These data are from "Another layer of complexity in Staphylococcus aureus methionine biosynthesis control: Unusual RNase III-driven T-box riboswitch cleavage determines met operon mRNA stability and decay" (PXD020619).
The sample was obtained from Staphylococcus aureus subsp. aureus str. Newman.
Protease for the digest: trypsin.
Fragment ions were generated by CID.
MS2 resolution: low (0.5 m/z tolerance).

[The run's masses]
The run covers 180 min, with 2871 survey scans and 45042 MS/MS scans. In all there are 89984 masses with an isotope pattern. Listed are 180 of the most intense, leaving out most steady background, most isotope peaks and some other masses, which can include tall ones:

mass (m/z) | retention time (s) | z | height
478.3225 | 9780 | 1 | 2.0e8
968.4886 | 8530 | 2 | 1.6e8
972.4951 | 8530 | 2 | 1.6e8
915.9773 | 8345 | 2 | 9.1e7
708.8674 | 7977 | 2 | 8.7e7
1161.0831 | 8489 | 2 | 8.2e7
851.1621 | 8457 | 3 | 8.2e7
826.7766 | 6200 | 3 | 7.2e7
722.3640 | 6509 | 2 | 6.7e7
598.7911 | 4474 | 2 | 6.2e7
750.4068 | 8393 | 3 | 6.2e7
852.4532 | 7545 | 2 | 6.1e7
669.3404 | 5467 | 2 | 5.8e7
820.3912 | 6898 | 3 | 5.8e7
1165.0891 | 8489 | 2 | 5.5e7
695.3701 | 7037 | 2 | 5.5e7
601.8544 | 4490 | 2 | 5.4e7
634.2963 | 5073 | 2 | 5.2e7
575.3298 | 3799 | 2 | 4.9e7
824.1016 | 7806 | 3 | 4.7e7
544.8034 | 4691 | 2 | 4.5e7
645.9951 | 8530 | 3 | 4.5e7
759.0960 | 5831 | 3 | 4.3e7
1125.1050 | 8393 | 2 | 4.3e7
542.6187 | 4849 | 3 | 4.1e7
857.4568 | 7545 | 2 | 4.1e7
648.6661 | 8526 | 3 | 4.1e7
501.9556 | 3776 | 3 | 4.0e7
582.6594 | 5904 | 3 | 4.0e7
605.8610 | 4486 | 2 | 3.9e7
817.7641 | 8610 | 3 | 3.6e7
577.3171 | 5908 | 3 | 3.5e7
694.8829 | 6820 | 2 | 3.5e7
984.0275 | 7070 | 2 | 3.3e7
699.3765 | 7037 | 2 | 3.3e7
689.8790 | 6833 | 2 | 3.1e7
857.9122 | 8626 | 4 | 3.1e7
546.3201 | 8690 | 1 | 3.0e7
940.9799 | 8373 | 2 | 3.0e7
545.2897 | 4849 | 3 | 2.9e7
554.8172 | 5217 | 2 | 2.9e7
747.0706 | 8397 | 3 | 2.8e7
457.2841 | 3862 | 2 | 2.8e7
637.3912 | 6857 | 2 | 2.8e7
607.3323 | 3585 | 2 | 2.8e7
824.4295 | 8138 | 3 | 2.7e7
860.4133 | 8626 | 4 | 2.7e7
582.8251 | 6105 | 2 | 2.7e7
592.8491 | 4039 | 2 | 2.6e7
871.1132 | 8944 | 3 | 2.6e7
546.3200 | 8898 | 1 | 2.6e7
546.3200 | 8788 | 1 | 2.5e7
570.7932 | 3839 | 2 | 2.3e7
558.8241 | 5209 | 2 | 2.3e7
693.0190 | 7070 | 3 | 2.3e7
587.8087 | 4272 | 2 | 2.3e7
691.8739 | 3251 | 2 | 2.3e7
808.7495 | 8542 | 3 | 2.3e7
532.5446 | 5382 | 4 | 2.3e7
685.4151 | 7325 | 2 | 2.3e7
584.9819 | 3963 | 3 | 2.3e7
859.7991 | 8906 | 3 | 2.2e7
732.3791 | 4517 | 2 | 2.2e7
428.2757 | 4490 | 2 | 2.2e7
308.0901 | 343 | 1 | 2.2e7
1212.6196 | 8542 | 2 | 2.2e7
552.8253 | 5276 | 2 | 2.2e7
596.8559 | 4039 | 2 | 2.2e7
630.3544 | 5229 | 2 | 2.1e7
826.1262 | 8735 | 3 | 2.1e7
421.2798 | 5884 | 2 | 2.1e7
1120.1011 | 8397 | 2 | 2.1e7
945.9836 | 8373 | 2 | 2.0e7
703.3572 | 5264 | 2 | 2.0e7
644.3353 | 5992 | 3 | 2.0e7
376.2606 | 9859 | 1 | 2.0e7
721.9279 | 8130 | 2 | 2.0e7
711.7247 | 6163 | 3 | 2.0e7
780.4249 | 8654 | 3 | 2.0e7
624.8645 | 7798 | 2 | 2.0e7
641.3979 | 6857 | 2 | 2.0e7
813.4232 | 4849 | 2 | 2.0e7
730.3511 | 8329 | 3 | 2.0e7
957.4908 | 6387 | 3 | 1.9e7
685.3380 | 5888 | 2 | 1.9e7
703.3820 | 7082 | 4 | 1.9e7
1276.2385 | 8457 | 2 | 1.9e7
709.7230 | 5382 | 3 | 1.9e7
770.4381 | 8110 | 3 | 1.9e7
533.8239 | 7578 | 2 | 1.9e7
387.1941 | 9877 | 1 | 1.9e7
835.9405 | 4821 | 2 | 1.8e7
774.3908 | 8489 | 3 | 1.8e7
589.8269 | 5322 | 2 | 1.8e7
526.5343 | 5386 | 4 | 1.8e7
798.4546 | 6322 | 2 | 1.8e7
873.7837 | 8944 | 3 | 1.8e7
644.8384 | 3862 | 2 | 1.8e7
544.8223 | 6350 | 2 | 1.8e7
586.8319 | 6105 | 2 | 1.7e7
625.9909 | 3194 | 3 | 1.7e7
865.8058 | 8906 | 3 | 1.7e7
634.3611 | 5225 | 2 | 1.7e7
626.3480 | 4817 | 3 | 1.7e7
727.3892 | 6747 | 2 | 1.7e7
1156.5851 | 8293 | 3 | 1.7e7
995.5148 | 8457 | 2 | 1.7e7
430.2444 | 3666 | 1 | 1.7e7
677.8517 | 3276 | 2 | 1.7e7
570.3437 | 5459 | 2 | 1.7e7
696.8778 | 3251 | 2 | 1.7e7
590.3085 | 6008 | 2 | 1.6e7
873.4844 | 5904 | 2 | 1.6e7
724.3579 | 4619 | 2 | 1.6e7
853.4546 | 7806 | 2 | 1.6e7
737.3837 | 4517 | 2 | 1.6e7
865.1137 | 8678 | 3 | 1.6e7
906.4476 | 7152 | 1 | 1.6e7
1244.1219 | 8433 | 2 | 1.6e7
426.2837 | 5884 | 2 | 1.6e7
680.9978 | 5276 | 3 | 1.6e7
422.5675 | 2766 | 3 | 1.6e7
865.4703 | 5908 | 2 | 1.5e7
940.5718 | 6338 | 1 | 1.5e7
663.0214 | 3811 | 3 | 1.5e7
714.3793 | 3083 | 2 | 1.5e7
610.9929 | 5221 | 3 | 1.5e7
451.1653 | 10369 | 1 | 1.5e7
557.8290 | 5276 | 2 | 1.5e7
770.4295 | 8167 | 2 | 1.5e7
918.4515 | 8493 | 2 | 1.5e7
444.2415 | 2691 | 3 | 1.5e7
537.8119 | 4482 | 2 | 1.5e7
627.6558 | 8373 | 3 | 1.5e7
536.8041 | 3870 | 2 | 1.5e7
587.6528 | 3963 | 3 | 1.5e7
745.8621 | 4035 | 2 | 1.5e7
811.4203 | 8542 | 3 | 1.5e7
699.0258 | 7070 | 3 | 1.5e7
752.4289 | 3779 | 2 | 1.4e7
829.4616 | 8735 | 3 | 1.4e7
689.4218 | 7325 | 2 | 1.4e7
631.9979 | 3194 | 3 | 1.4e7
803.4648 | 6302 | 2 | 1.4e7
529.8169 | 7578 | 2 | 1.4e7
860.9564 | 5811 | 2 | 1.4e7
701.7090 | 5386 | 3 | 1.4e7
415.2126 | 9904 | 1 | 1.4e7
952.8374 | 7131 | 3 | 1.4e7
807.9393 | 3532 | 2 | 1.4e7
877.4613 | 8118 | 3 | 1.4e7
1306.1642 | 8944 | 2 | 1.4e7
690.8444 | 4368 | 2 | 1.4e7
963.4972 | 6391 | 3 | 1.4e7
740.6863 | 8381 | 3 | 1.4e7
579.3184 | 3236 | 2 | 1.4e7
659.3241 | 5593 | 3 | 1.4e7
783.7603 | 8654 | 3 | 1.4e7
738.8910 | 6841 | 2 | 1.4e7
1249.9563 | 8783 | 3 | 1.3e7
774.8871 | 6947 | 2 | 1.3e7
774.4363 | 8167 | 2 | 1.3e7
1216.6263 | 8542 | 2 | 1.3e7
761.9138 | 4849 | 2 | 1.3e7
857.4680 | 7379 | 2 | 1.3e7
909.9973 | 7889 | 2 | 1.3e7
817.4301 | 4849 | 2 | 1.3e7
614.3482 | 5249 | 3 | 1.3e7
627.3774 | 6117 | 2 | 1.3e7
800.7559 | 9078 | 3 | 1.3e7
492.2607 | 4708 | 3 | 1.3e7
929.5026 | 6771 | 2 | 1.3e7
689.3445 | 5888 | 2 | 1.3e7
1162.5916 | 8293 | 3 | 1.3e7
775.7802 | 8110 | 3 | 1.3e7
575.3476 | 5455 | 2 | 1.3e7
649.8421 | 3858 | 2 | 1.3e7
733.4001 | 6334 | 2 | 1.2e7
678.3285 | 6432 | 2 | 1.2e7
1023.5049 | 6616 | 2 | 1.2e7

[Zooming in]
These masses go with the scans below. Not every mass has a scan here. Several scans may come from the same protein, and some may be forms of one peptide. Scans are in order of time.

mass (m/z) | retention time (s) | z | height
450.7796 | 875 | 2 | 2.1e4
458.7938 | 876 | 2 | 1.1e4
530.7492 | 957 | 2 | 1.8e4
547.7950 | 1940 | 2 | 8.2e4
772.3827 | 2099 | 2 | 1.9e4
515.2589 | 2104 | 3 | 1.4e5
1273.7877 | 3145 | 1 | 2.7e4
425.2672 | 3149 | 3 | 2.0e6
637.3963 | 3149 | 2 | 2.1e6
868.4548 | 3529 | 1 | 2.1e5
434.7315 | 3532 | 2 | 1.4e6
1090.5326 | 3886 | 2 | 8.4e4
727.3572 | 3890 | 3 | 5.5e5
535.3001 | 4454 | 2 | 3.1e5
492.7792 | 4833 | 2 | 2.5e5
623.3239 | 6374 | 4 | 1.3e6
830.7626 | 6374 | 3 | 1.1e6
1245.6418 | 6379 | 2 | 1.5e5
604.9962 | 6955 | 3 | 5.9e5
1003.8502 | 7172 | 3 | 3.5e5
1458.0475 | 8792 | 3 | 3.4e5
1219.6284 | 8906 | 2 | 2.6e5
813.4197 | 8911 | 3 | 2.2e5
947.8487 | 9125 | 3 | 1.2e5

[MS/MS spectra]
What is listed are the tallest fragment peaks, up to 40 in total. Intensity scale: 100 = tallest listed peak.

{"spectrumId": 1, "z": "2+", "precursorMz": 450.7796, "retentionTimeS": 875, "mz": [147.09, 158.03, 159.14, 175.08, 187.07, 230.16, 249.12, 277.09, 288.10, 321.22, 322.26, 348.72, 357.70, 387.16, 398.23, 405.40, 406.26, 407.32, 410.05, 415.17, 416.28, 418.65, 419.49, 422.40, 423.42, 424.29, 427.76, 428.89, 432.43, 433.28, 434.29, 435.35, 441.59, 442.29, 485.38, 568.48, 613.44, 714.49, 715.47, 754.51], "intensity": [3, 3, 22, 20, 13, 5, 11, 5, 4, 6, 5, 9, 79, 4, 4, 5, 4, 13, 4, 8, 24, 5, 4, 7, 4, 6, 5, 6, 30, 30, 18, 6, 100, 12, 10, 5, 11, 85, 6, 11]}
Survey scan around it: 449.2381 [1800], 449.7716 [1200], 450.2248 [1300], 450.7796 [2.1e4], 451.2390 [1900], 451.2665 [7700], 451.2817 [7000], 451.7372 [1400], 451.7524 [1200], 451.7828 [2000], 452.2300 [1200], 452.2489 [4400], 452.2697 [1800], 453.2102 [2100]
Explained peaks:
y1: 147.09
y4: 485.38
y5: 613.44
y6: 714.49
y6²⁺: 357.70
y7²⁺: 407.32
b2: 187.07
b3: 288.10
b4: 416.28
b7: 754.51
y6-H2O²⁺: 348.72
b4-H2O: 398.23
a2: 159.14
p-H2O²⁺: 441.59
y6 13C: 715.47
Top candidate: SVTQKPIK (almost certain, 99%)
From: Signal recognition particle protein (ffh, A0A0H3K7R7)

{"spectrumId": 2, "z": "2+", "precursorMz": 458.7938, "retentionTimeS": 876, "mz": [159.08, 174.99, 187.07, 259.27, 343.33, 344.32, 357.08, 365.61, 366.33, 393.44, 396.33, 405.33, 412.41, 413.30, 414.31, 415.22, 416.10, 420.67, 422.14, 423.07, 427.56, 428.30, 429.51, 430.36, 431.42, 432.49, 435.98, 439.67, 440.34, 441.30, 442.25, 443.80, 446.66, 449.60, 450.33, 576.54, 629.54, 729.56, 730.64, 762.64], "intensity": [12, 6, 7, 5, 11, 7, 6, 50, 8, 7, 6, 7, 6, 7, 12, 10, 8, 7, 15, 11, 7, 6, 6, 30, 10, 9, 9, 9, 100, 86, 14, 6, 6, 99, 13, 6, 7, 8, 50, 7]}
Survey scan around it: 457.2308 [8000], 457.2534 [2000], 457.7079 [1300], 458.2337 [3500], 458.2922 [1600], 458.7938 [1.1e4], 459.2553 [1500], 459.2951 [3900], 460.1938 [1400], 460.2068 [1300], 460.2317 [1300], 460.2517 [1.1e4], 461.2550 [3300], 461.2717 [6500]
Relative to scan 1, the neutral mass is about 16.03 Da heavier. Recurring here: that scan's b2. Moved by the same mass: scan 1's y5 to 629.54, y6 to 730.64.
Explained peaks:
y3: 365.61
y5: 629.54
y6: 730.64
b2: 187.07
b7: 762.64
a2: 159.08
p-H2O²⁺: 449.60
Top candidate: SVTQK(+8.01)PIK(+8.01) (almost certain, 99%)
From: Signal recognition particle protein (ffh, A0A0H3K7R7)

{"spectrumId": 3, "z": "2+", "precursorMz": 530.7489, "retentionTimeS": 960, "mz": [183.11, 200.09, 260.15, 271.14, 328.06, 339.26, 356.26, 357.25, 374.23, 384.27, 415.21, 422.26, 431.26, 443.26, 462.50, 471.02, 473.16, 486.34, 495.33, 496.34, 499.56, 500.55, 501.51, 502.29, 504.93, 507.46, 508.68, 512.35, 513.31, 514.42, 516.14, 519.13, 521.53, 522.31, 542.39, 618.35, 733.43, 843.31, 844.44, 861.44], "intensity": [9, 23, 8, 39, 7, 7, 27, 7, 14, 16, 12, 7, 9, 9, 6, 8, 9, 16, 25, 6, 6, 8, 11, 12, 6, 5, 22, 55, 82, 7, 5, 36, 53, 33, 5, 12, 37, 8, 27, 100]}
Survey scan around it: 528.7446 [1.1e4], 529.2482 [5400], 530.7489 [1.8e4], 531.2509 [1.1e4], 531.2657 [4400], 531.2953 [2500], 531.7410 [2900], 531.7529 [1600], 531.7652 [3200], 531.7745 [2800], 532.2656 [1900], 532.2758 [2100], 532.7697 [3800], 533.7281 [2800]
Explained peaks:
y4: 519.13
y4²⁺: 260.15
y5: 618.35
y6: 733.43
y7: 861.44
y7²⁺: 431.26
y8²⁺: 495.33
b2: 200.09
b3: 328.06
b4: 443.26
b5: 542.39
y4-NH3: 502.29
y7-NH3: 844.44
y7-H2O²⁺: 422.26
y8-H2O²⁺: 486.34
b2-NH3: 183.11
a4: 415.21
p-H2O²⁺: 521.53
Top candidate: AQQDVDQEK (almost certain, 99%)
From: Signal recognition particle protein (ffh, A0A0H3K7R7)

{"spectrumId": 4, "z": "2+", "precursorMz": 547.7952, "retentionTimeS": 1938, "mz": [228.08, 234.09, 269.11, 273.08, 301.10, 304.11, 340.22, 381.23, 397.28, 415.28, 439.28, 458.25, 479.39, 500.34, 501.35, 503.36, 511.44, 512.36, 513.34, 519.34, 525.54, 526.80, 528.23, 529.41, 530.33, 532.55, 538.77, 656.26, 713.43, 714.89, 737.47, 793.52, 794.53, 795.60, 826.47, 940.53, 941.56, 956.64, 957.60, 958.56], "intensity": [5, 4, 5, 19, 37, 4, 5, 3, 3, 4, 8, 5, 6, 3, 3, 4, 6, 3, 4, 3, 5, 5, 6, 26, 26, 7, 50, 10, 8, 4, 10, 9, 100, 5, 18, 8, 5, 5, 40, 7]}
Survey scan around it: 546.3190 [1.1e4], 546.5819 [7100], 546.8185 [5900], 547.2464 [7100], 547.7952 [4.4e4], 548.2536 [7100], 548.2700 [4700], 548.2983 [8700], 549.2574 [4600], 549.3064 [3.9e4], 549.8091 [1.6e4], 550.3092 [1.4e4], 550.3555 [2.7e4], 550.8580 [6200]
Explained peaks:
y2: 269.11
y4: 439.28
y7: 737.47
y8: 794.53
y9: 957.60
y9²⁺: 479.39
b2: 301.10
b4: 415.28
b5: 528.23
b6: 656.26
b7: 713.43
b8: 826.47
b3-H2O: 340.22
b4-H2O: 397.28
a2: 273.08
a5: 500.34
p-H2O²⁺: 538.77
y8 13C: 795.60
y9 13C: 958.56
Top candidate: HYGGLQGLNK(+8.01) (almost certain, 99%)
From: 2,3-bisphosphoglycerate-dependent phosphoglycerate mutase (gpmA, A6QJQ5)

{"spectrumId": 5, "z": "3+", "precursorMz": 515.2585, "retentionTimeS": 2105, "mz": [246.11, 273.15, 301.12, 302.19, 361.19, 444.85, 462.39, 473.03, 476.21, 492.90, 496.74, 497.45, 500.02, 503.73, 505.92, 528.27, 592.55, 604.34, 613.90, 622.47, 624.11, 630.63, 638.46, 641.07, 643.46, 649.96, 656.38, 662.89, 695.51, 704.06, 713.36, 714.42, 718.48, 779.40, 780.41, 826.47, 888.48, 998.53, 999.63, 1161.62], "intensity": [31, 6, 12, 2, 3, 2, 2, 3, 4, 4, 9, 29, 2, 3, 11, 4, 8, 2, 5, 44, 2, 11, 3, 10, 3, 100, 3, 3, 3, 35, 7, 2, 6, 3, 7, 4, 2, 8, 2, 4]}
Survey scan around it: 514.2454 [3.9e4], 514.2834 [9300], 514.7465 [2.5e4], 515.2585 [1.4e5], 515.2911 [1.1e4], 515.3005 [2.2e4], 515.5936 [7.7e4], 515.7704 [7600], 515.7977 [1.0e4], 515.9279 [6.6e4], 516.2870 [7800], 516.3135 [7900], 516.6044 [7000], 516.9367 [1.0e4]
Compared with scan 4, this peptide measures about 449.18 Da heavier. The peaks in common include that scan's b2, b5, b6, b7 and b8. Shifted by that mass, divided by the ion's charge: scan 4's y2 to 718.48 (y6 here), y4 to 888.48 (y8 here), y9²⁺ to 704.06 (y13²⁺ here).
Explained peaks:
y2: 246.11
y3: 361.19
y4: 476.21
y5: 604.34
y6: 718.48
y8: 888.48
y8²⁺: 444.85
y12²⁺: 622.47
y13²⁺: 704.06
b2: 301.12
b5: 528.27
b6: 656.38
b7: 713.36
b8: 826.47
b11²⁺: 592.55
b12²⁺: 649.96
y9-H2O: 998.53
b12-H2O²⁺: 641.07
a2: 273.15
b7 13C: 714.42
y9-H2O 13C: 999.63
Top candidate: HYGGLQGLNKDDAR (almost certain, 99%)
From: 2,3-bisphosphoglycerate-dependent phosphoglycerate mutase (gpmA, A6QJQ5)

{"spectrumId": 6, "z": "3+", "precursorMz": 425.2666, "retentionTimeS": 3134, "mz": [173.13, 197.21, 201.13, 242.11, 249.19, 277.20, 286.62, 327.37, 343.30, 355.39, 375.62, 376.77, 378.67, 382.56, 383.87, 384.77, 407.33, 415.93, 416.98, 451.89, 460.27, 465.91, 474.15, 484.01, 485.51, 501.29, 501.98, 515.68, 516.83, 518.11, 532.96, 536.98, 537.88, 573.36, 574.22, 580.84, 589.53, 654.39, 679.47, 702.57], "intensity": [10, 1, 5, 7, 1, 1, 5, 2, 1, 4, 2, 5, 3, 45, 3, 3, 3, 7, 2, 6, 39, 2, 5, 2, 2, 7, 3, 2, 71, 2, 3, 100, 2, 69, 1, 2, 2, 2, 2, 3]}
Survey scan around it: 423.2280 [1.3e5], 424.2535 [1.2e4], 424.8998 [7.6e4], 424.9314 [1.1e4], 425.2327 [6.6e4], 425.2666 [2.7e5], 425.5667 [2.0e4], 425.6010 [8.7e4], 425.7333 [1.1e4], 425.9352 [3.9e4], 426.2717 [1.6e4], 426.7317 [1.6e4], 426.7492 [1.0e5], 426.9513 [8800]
Explained peaks:
y8²⁺: 460.27
y9²⁺: 516.83
y10²⁺: 573.36
y10³⁺: 382.56
b3: 242.11
b4: 355.39
b7: 702.57
Top candidate: GAIIYAISPK(+8.01)PK(+8.01) (almost certain, 99%)
From: Uncharacterized protein (NWMN_0347, A0A0H3K6W6)

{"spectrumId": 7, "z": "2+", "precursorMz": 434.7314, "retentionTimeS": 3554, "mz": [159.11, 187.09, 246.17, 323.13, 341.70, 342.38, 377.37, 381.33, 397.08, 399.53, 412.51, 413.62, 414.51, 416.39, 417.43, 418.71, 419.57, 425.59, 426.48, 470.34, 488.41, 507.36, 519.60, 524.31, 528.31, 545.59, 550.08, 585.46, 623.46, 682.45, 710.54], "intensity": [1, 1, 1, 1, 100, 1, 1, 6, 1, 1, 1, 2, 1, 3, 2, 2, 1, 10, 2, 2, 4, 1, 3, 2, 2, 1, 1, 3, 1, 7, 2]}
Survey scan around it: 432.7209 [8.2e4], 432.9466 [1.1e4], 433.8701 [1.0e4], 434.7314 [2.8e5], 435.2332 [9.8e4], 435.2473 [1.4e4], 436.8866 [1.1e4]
Explained peaks:
y3: 381.33
y6: 682.45
y6²⁺: 341.70
b5: 488.41
p-H2O²⁺: 425.59
Top candidate: DAPGFPVR(+10.01) (almost certain, 99%)
From: Uncharacterized protein (NWMN_0347, A0A0H3K6W6)

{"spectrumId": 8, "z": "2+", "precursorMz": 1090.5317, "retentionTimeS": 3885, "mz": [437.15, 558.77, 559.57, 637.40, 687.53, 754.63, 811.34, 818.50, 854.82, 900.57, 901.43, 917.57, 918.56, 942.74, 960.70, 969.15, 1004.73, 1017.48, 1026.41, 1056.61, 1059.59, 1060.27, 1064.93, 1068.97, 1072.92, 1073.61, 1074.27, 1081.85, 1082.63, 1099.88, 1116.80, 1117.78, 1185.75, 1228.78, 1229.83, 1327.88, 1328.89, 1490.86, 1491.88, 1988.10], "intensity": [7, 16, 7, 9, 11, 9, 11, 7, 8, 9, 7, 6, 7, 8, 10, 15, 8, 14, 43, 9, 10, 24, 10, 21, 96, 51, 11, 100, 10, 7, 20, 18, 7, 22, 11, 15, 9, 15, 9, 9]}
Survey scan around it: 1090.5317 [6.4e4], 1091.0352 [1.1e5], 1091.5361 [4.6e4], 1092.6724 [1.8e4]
Explained peaks:
y4: 558.77
y5: 687.53
y9: 1116.80
y12²⁺: 754.63
y13²⁺: 811.34
y14²⁺: 854.82
y16²⁺: 969.15
y17²⁺: 1026.41
b9: 1064.93
y7-NH3: 900.57
y9-NH3: 1099.88
y10-NH3: 1228.78
y11-NH3: 1327.88
y12-NH3: 1490.86
y17-H2O²⁺: 1017.48
b7-H2O: 818.50
b8-NH3: 918.56
b17-H2O: 1988.10
p-H2O²⁺: 1081.85
y4 13C: 559.57
y10-NH3 13C: 1229.83
y11-NH3 13C: 1328.89
y12-NH3 13C: 1491.88
Top candidate: ENTQSLYVEAQTEEQVRR (almost certain, 99%)
From: DNA-directed RNA polymerase subunit epsilon (rpoY, Q931U1)

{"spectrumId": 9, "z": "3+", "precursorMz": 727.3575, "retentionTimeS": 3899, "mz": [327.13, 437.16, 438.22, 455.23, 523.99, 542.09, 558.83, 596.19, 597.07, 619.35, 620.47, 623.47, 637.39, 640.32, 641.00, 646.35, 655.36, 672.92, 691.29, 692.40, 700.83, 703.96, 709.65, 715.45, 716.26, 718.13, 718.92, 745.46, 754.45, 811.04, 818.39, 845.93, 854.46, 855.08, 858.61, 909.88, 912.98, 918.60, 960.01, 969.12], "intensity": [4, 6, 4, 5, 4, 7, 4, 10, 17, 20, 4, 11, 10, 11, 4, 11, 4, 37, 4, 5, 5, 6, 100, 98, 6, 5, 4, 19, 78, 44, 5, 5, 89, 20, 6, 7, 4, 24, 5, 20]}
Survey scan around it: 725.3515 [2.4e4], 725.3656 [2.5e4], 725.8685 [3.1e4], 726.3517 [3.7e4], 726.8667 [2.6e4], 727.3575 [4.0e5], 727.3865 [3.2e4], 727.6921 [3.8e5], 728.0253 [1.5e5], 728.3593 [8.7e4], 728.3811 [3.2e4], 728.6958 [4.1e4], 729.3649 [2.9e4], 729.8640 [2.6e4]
Same neutral mass as scan 8, at another charge and at about the same time. Shared peaks include that scan's y12²⁺, y13²⁺, y14²⁺ and y16²⁺.
Explained peaks:
y9²⁺: 558.83
y11²⁺: 672.92
y12²⁺: 754.45
y13²⁺: 811.04
y14²⁺: 854.46
y15²⁺: 918.60
y16²⁺: 969.12
y16³⁺: 646.35
y12-H2O²⁺: 745.46
b3-H2O: 327.13
b4-H2O: 455.23
b6-H2O: 655.36
b7-H2O: 818.39
y10²⁺ or b11-H2O²⁺: 623.47
Top candidate: ENTQSLYVEAQTEEQVRR (highly likely, 90%)
From: DNA-directed RNA polymerase subunit epsilon (rpoY, Q931U1)

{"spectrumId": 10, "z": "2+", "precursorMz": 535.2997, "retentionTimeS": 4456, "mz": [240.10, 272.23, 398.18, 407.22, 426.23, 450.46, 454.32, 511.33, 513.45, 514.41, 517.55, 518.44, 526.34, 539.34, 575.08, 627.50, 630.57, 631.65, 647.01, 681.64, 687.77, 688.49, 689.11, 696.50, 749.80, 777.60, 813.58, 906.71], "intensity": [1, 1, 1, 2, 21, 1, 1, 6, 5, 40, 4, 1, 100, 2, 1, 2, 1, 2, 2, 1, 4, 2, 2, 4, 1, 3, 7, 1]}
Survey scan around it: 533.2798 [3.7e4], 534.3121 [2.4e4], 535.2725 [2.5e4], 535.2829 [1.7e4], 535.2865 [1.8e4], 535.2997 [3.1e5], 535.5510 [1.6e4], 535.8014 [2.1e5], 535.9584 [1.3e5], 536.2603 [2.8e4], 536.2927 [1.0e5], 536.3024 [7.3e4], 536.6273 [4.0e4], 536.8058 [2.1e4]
Explained peaks:
y4: 514.41
y5: 627.50
y6: 813.58
b3-NH3: 426.23
p-H2O²⁺: 526.34
Top candidate: QQWIPVYK(+8.01) (more likely than not, 65%)
From: 2,3-bisphosphoglycerate-dependent phosphoglycerate mutase (gpmA, A6QJQ5), if the peptide is right

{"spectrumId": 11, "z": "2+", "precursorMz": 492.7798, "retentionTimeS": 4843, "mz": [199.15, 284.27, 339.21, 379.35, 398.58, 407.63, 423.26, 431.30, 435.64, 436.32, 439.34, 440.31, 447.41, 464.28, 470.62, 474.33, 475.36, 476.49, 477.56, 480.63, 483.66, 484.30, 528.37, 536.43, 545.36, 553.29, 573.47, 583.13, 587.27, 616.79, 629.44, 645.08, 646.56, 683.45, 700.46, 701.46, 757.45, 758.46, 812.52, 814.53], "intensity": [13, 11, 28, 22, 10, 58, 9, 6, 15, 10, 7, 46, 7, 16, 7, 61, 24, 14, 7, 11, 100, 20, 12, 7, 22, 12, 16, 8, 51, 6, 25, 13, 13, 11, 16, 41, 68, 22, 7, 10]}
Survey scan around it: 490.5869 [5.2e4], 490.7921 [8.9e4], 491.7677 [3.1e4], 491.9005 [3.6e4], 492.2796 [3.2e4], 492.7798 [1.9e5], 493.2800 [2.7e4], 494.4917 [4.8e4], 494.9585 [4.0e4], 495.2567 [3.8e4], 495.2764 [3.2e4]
Explained peaks:
y3: 339.21
y4: 440.31
y5: 587.27
y6: 701.46
y7: 814.53
y7²⁺: 407.63
y8²⁺: 464.28
b3: 284.27
b5: 545.36
b6: 646.56
y4-NH3: 423.26
y6-H2O: 683.45
b5-NH3: 528.37
b6-NH3: 629.44
p-H2O²⁺: 483.66
Top candidate: GILNFTPGR(+10.01) (almost certain, 99%)
From: Redox-sensing transcriptional repressor Rex (rex, A6QIP3)

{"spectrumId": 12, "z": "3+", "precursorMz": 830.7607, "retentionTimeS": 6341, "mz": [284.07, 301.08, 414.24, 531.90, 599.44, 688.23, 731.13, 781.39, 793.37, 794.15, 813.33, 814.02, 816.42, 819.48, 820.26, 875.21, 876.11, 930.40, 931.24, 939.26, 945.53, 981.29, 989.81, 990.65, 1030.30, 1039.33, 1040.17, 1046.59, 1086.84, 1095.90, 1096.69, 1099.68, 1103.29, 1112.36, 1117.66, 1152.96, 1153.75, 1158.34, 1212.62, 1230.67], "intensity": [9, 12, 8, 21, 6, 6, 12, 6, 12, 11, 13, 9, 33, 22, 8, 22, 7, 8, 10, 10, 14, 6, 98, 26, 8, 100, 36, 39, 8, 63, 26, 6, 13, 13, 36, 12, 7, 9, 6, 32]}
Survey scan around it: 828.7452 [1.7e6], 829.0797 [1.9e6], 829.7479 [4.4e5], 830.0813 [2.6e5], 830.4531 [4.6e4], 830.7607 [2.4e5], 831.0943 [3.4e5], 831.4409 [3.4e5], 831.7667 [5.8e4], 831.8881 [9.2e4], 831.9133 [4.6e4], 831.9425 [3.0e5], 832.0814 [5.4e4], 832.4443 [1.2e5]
Explained peaks:
y6: 781.39
y9²⁺: 531.90
y14²⁺: 793.37
y15²⁺: 875.21
y16²⁺: 939.26
y17²⁺: 989.81
y18²⁺: 1039.33
y19²⁺: 1095.90
y19³⁺: 731.13
y20²⁺: 1152.96
b2: 301.08
b3: 414.24
y18-H2O²⁺: 1030.30
y19-H2O²⁺: 1086.84
b2-NH3: 284.07
b8-NH3: 945.53
b9-NH3 or b18²⁺: 1046.59
Top candidate: WNIVTQYGTHIDAPIHFVENK(+8.01) (almost certain, 99%)
From: Uncharacterized protein (NWMN_0347, A0A0H3K6W6)

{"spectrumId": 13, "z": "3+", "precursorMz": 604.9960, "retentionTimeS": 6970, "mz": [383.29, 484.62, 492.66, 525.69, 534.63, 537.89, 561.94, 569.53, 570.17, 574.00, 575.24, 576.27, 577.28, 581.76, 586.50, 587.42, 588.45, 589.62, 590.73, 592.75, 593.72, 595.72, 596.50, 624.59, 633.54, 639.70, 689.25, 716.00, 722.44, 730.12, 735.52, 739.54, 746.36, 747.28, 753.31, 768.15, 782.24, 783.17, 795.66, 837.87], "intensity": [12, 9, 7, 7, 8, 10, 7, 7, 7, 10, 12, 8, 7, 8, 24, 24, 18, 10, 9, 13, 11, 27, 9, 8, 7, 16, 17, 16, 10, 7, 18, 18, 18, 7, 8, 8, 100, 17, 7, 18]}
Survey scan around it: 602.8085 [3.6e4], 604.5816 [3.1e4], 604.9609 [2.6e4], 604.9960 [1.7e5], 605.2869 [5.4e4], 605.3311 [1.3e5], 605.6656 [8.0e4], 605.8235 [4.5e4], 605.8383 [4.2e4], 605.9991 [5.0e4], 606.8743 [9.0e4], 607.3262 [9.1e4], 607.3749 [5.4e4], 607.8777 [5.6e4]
Explained peaks:
y3: 383.29
y5: 624.59
y6: 739.54
y9²⁺: 534.63
b5: 633.54
b6: 746.36
b9²⁺: 537.89
b12²⁺: 716.00
y6-NH3: 722.44
b6 13C: 747.28
Top candidate: YQVELLTNLDQLPTR(+10.01) (more likely than not, 70%)
From: Uncharacterized protein (NWMN_0347, A0A0H3K6W6), if the peptide is right

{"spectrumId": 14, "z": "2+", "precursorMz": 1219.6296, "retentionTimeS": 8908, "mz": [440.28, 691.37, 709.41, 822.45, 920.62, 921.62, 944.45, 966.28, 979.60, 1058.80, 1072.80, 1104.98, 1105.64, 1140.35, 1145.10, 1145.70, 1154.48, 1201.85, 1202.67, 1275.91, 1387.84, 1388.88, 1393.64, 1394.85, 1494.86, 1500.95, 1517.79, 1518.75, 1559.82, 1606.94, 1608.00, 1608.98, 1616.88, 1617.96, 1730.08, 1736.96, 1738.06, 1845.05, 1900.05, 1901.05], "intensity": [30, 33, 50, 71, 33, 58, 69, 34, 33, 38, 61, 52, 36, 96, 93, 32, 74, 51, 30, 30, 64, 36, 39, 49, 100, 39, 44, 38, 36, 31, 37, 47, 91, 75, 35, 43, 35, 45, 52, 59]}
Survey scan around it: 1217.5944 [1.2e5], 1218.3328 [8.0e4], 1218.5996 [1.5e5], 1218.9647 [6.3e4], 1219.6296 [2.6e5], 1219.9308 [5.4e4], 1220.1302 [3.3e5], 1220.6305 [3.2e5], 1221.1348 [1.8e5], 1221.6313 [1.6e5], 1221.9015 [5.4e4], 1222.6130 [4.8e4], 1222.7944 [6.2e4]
Explained peaks:
y5: 709.41
y6: 822.45
y7: 921.62
y11: 1393.64
y12: 1494.86
y13: 1608.00
y14: 1736.96
y15: 1900.05
b5: 440.28
b9: 944.45
b12: 1275.91
b14: 1517.79
b15: 1616.88
b16: 1730.08
b17: 1845.05
b19²⁺: 1072.80
b14 13C: 1518.75
b15 13C: 1617.96
y14 13C: 1738.06
y15 13C: 1901.05
Top candidate: TGAPLVYELTDDLEVIDK(+8.01)YYL (almost certain, 99%)
From: 2,3-bisphosphoglycerate-dependent phosphoglycerate mutase (gpmA, A6QJQ5)

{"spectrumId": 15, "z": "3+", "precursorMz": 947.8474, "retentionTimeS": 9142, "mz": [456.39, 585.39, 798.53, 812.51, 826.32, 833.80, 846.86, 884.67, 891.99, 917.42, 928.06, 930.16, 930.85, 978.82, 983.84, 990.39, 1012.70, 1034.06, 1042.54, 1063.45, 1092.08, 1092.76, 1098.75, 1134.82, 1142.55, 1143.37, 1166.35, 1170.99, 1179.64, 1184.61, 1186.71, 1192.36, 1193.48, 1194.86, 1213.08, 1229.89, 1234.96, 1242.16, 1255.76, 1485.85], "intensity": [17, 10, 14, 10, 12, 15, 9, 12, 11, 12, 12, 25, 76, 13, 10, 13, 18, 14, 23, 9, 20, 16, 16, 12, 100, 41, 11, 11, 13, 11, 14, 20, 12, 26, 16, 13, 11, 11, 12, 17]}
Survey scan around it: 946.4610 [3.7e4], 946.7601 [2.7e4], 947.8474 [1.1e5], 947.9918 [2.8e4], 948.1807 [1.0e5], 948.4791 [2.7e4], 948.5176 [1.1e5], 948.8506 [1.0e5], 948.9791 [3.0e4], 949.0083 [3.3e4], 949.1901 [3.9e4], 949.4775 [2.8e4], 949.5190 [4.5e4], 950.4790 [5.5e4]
Explained peaks: no assignments
Top candidate: no peptide assigned

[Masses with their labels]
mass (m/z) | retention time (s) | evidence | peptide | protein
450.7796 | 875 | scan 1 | SVTQKPIK | ffh
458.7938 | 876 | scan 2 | SVTQK(+8.01)PIK(+8.01) | ffh
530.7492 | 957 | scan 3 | AQQDVDQEK | ffh
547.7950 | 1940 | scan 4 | HYGGLQGLNK(+8.01) | gpmA
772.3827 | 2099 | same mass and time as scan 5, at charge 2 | HYGGLQGLNKDDAR | gpmA
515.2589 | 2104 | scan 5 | HYGGLQGLNKDDAR | gpmA
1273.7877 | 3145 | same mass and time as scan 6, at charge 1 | GAIIYAISPK(+8.01)PK(+8.01) | Uncharacterized protein (A0A0H3K6W6)
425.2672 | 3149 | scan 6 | GAIIYAISPK(+8.01)PK(+8.01) | Uncharacterized protein (A0A0H3K6W6)
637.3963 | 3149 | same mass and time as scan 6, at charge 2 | GAIIYAISPK(+8.01)PK(+8.01) | Uncharacterized protein (A0A0H3K6W6)
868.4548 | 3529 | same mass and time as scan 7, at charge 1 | DAPGFPVR(+10.01) | Uncharacterized protein (A0A0H3K6W6)
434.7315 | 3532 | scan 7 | DAPGFPVR(+10.01) | Uncharacterized protein (A0A0H3K6W6)
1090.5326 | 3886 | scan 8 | ENTQSLYVEAQTEEQVRR | rpoY
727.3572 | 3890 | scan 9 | ENTQSLYVEAQTEEQVRR | rpoY
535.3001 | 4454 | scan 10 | QQWIPVYK(+8.01) (uncertain) | gpmA, if the peptide is right
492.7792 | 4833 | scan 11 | GILNFTPGR(+10.01) | rex
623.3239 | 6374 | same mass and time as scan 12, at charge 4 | WNIVTQYGTHIDAPIHFVENK(+8.01) | Uncharacterized protein (A0A0H3K6W6)
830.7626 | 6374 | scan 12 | WNIVTQYGTHIDAPIHFVENK(+8.01) | Uncharacterized protein (A0A0H3K6W6)
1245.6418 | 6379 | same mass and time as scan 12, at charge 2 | WNIVTQYGTHIDAPIHFVENK(+8.01) | Uncharacterized protein (A0A0H3K6W6)
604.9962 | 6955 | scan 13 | YQVELLTNLDQLPTR(+10.01) (uncertain) | Uncharacterized protein (A0A0H3K6W6), if the peptide is right
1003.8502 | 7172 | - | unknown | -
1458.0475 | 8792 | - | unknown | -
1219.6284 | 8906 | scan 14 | TGAPLVYELTDDLEVIDK(+8.01)YYL | gpmA
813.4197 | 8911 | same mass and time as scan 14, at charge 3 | TGAPLVYELTDDLEVIDK(+8.01)YYL | gpmA
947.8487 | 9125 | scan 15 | unknown | -

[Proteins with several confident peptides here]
- Scans 1, 2 and 3: 2 peptides of Signal recognition particle protein (ffh, A0A0H3K7R7). These scans cover residues 265-272 and 308-316 of its 455 residues.
- Scans 4, 5 and 14: 3 peptides of 2,3-bisphosphoglycerate-dependent phosphoglycerate mutase (gpmA, A6QJQ5). These scans cover residues 89-102 and 208-228 of its 228 residues. Scan 10 may belong here too.
- Scans 6, 7 and 12: 3 peptides of Uncharacterized protein (NWMN_0347, A0A0H3K6W6). These scans cover residues 56-76 and 222-241 of its 250 residues. Scan 13 may belong here too.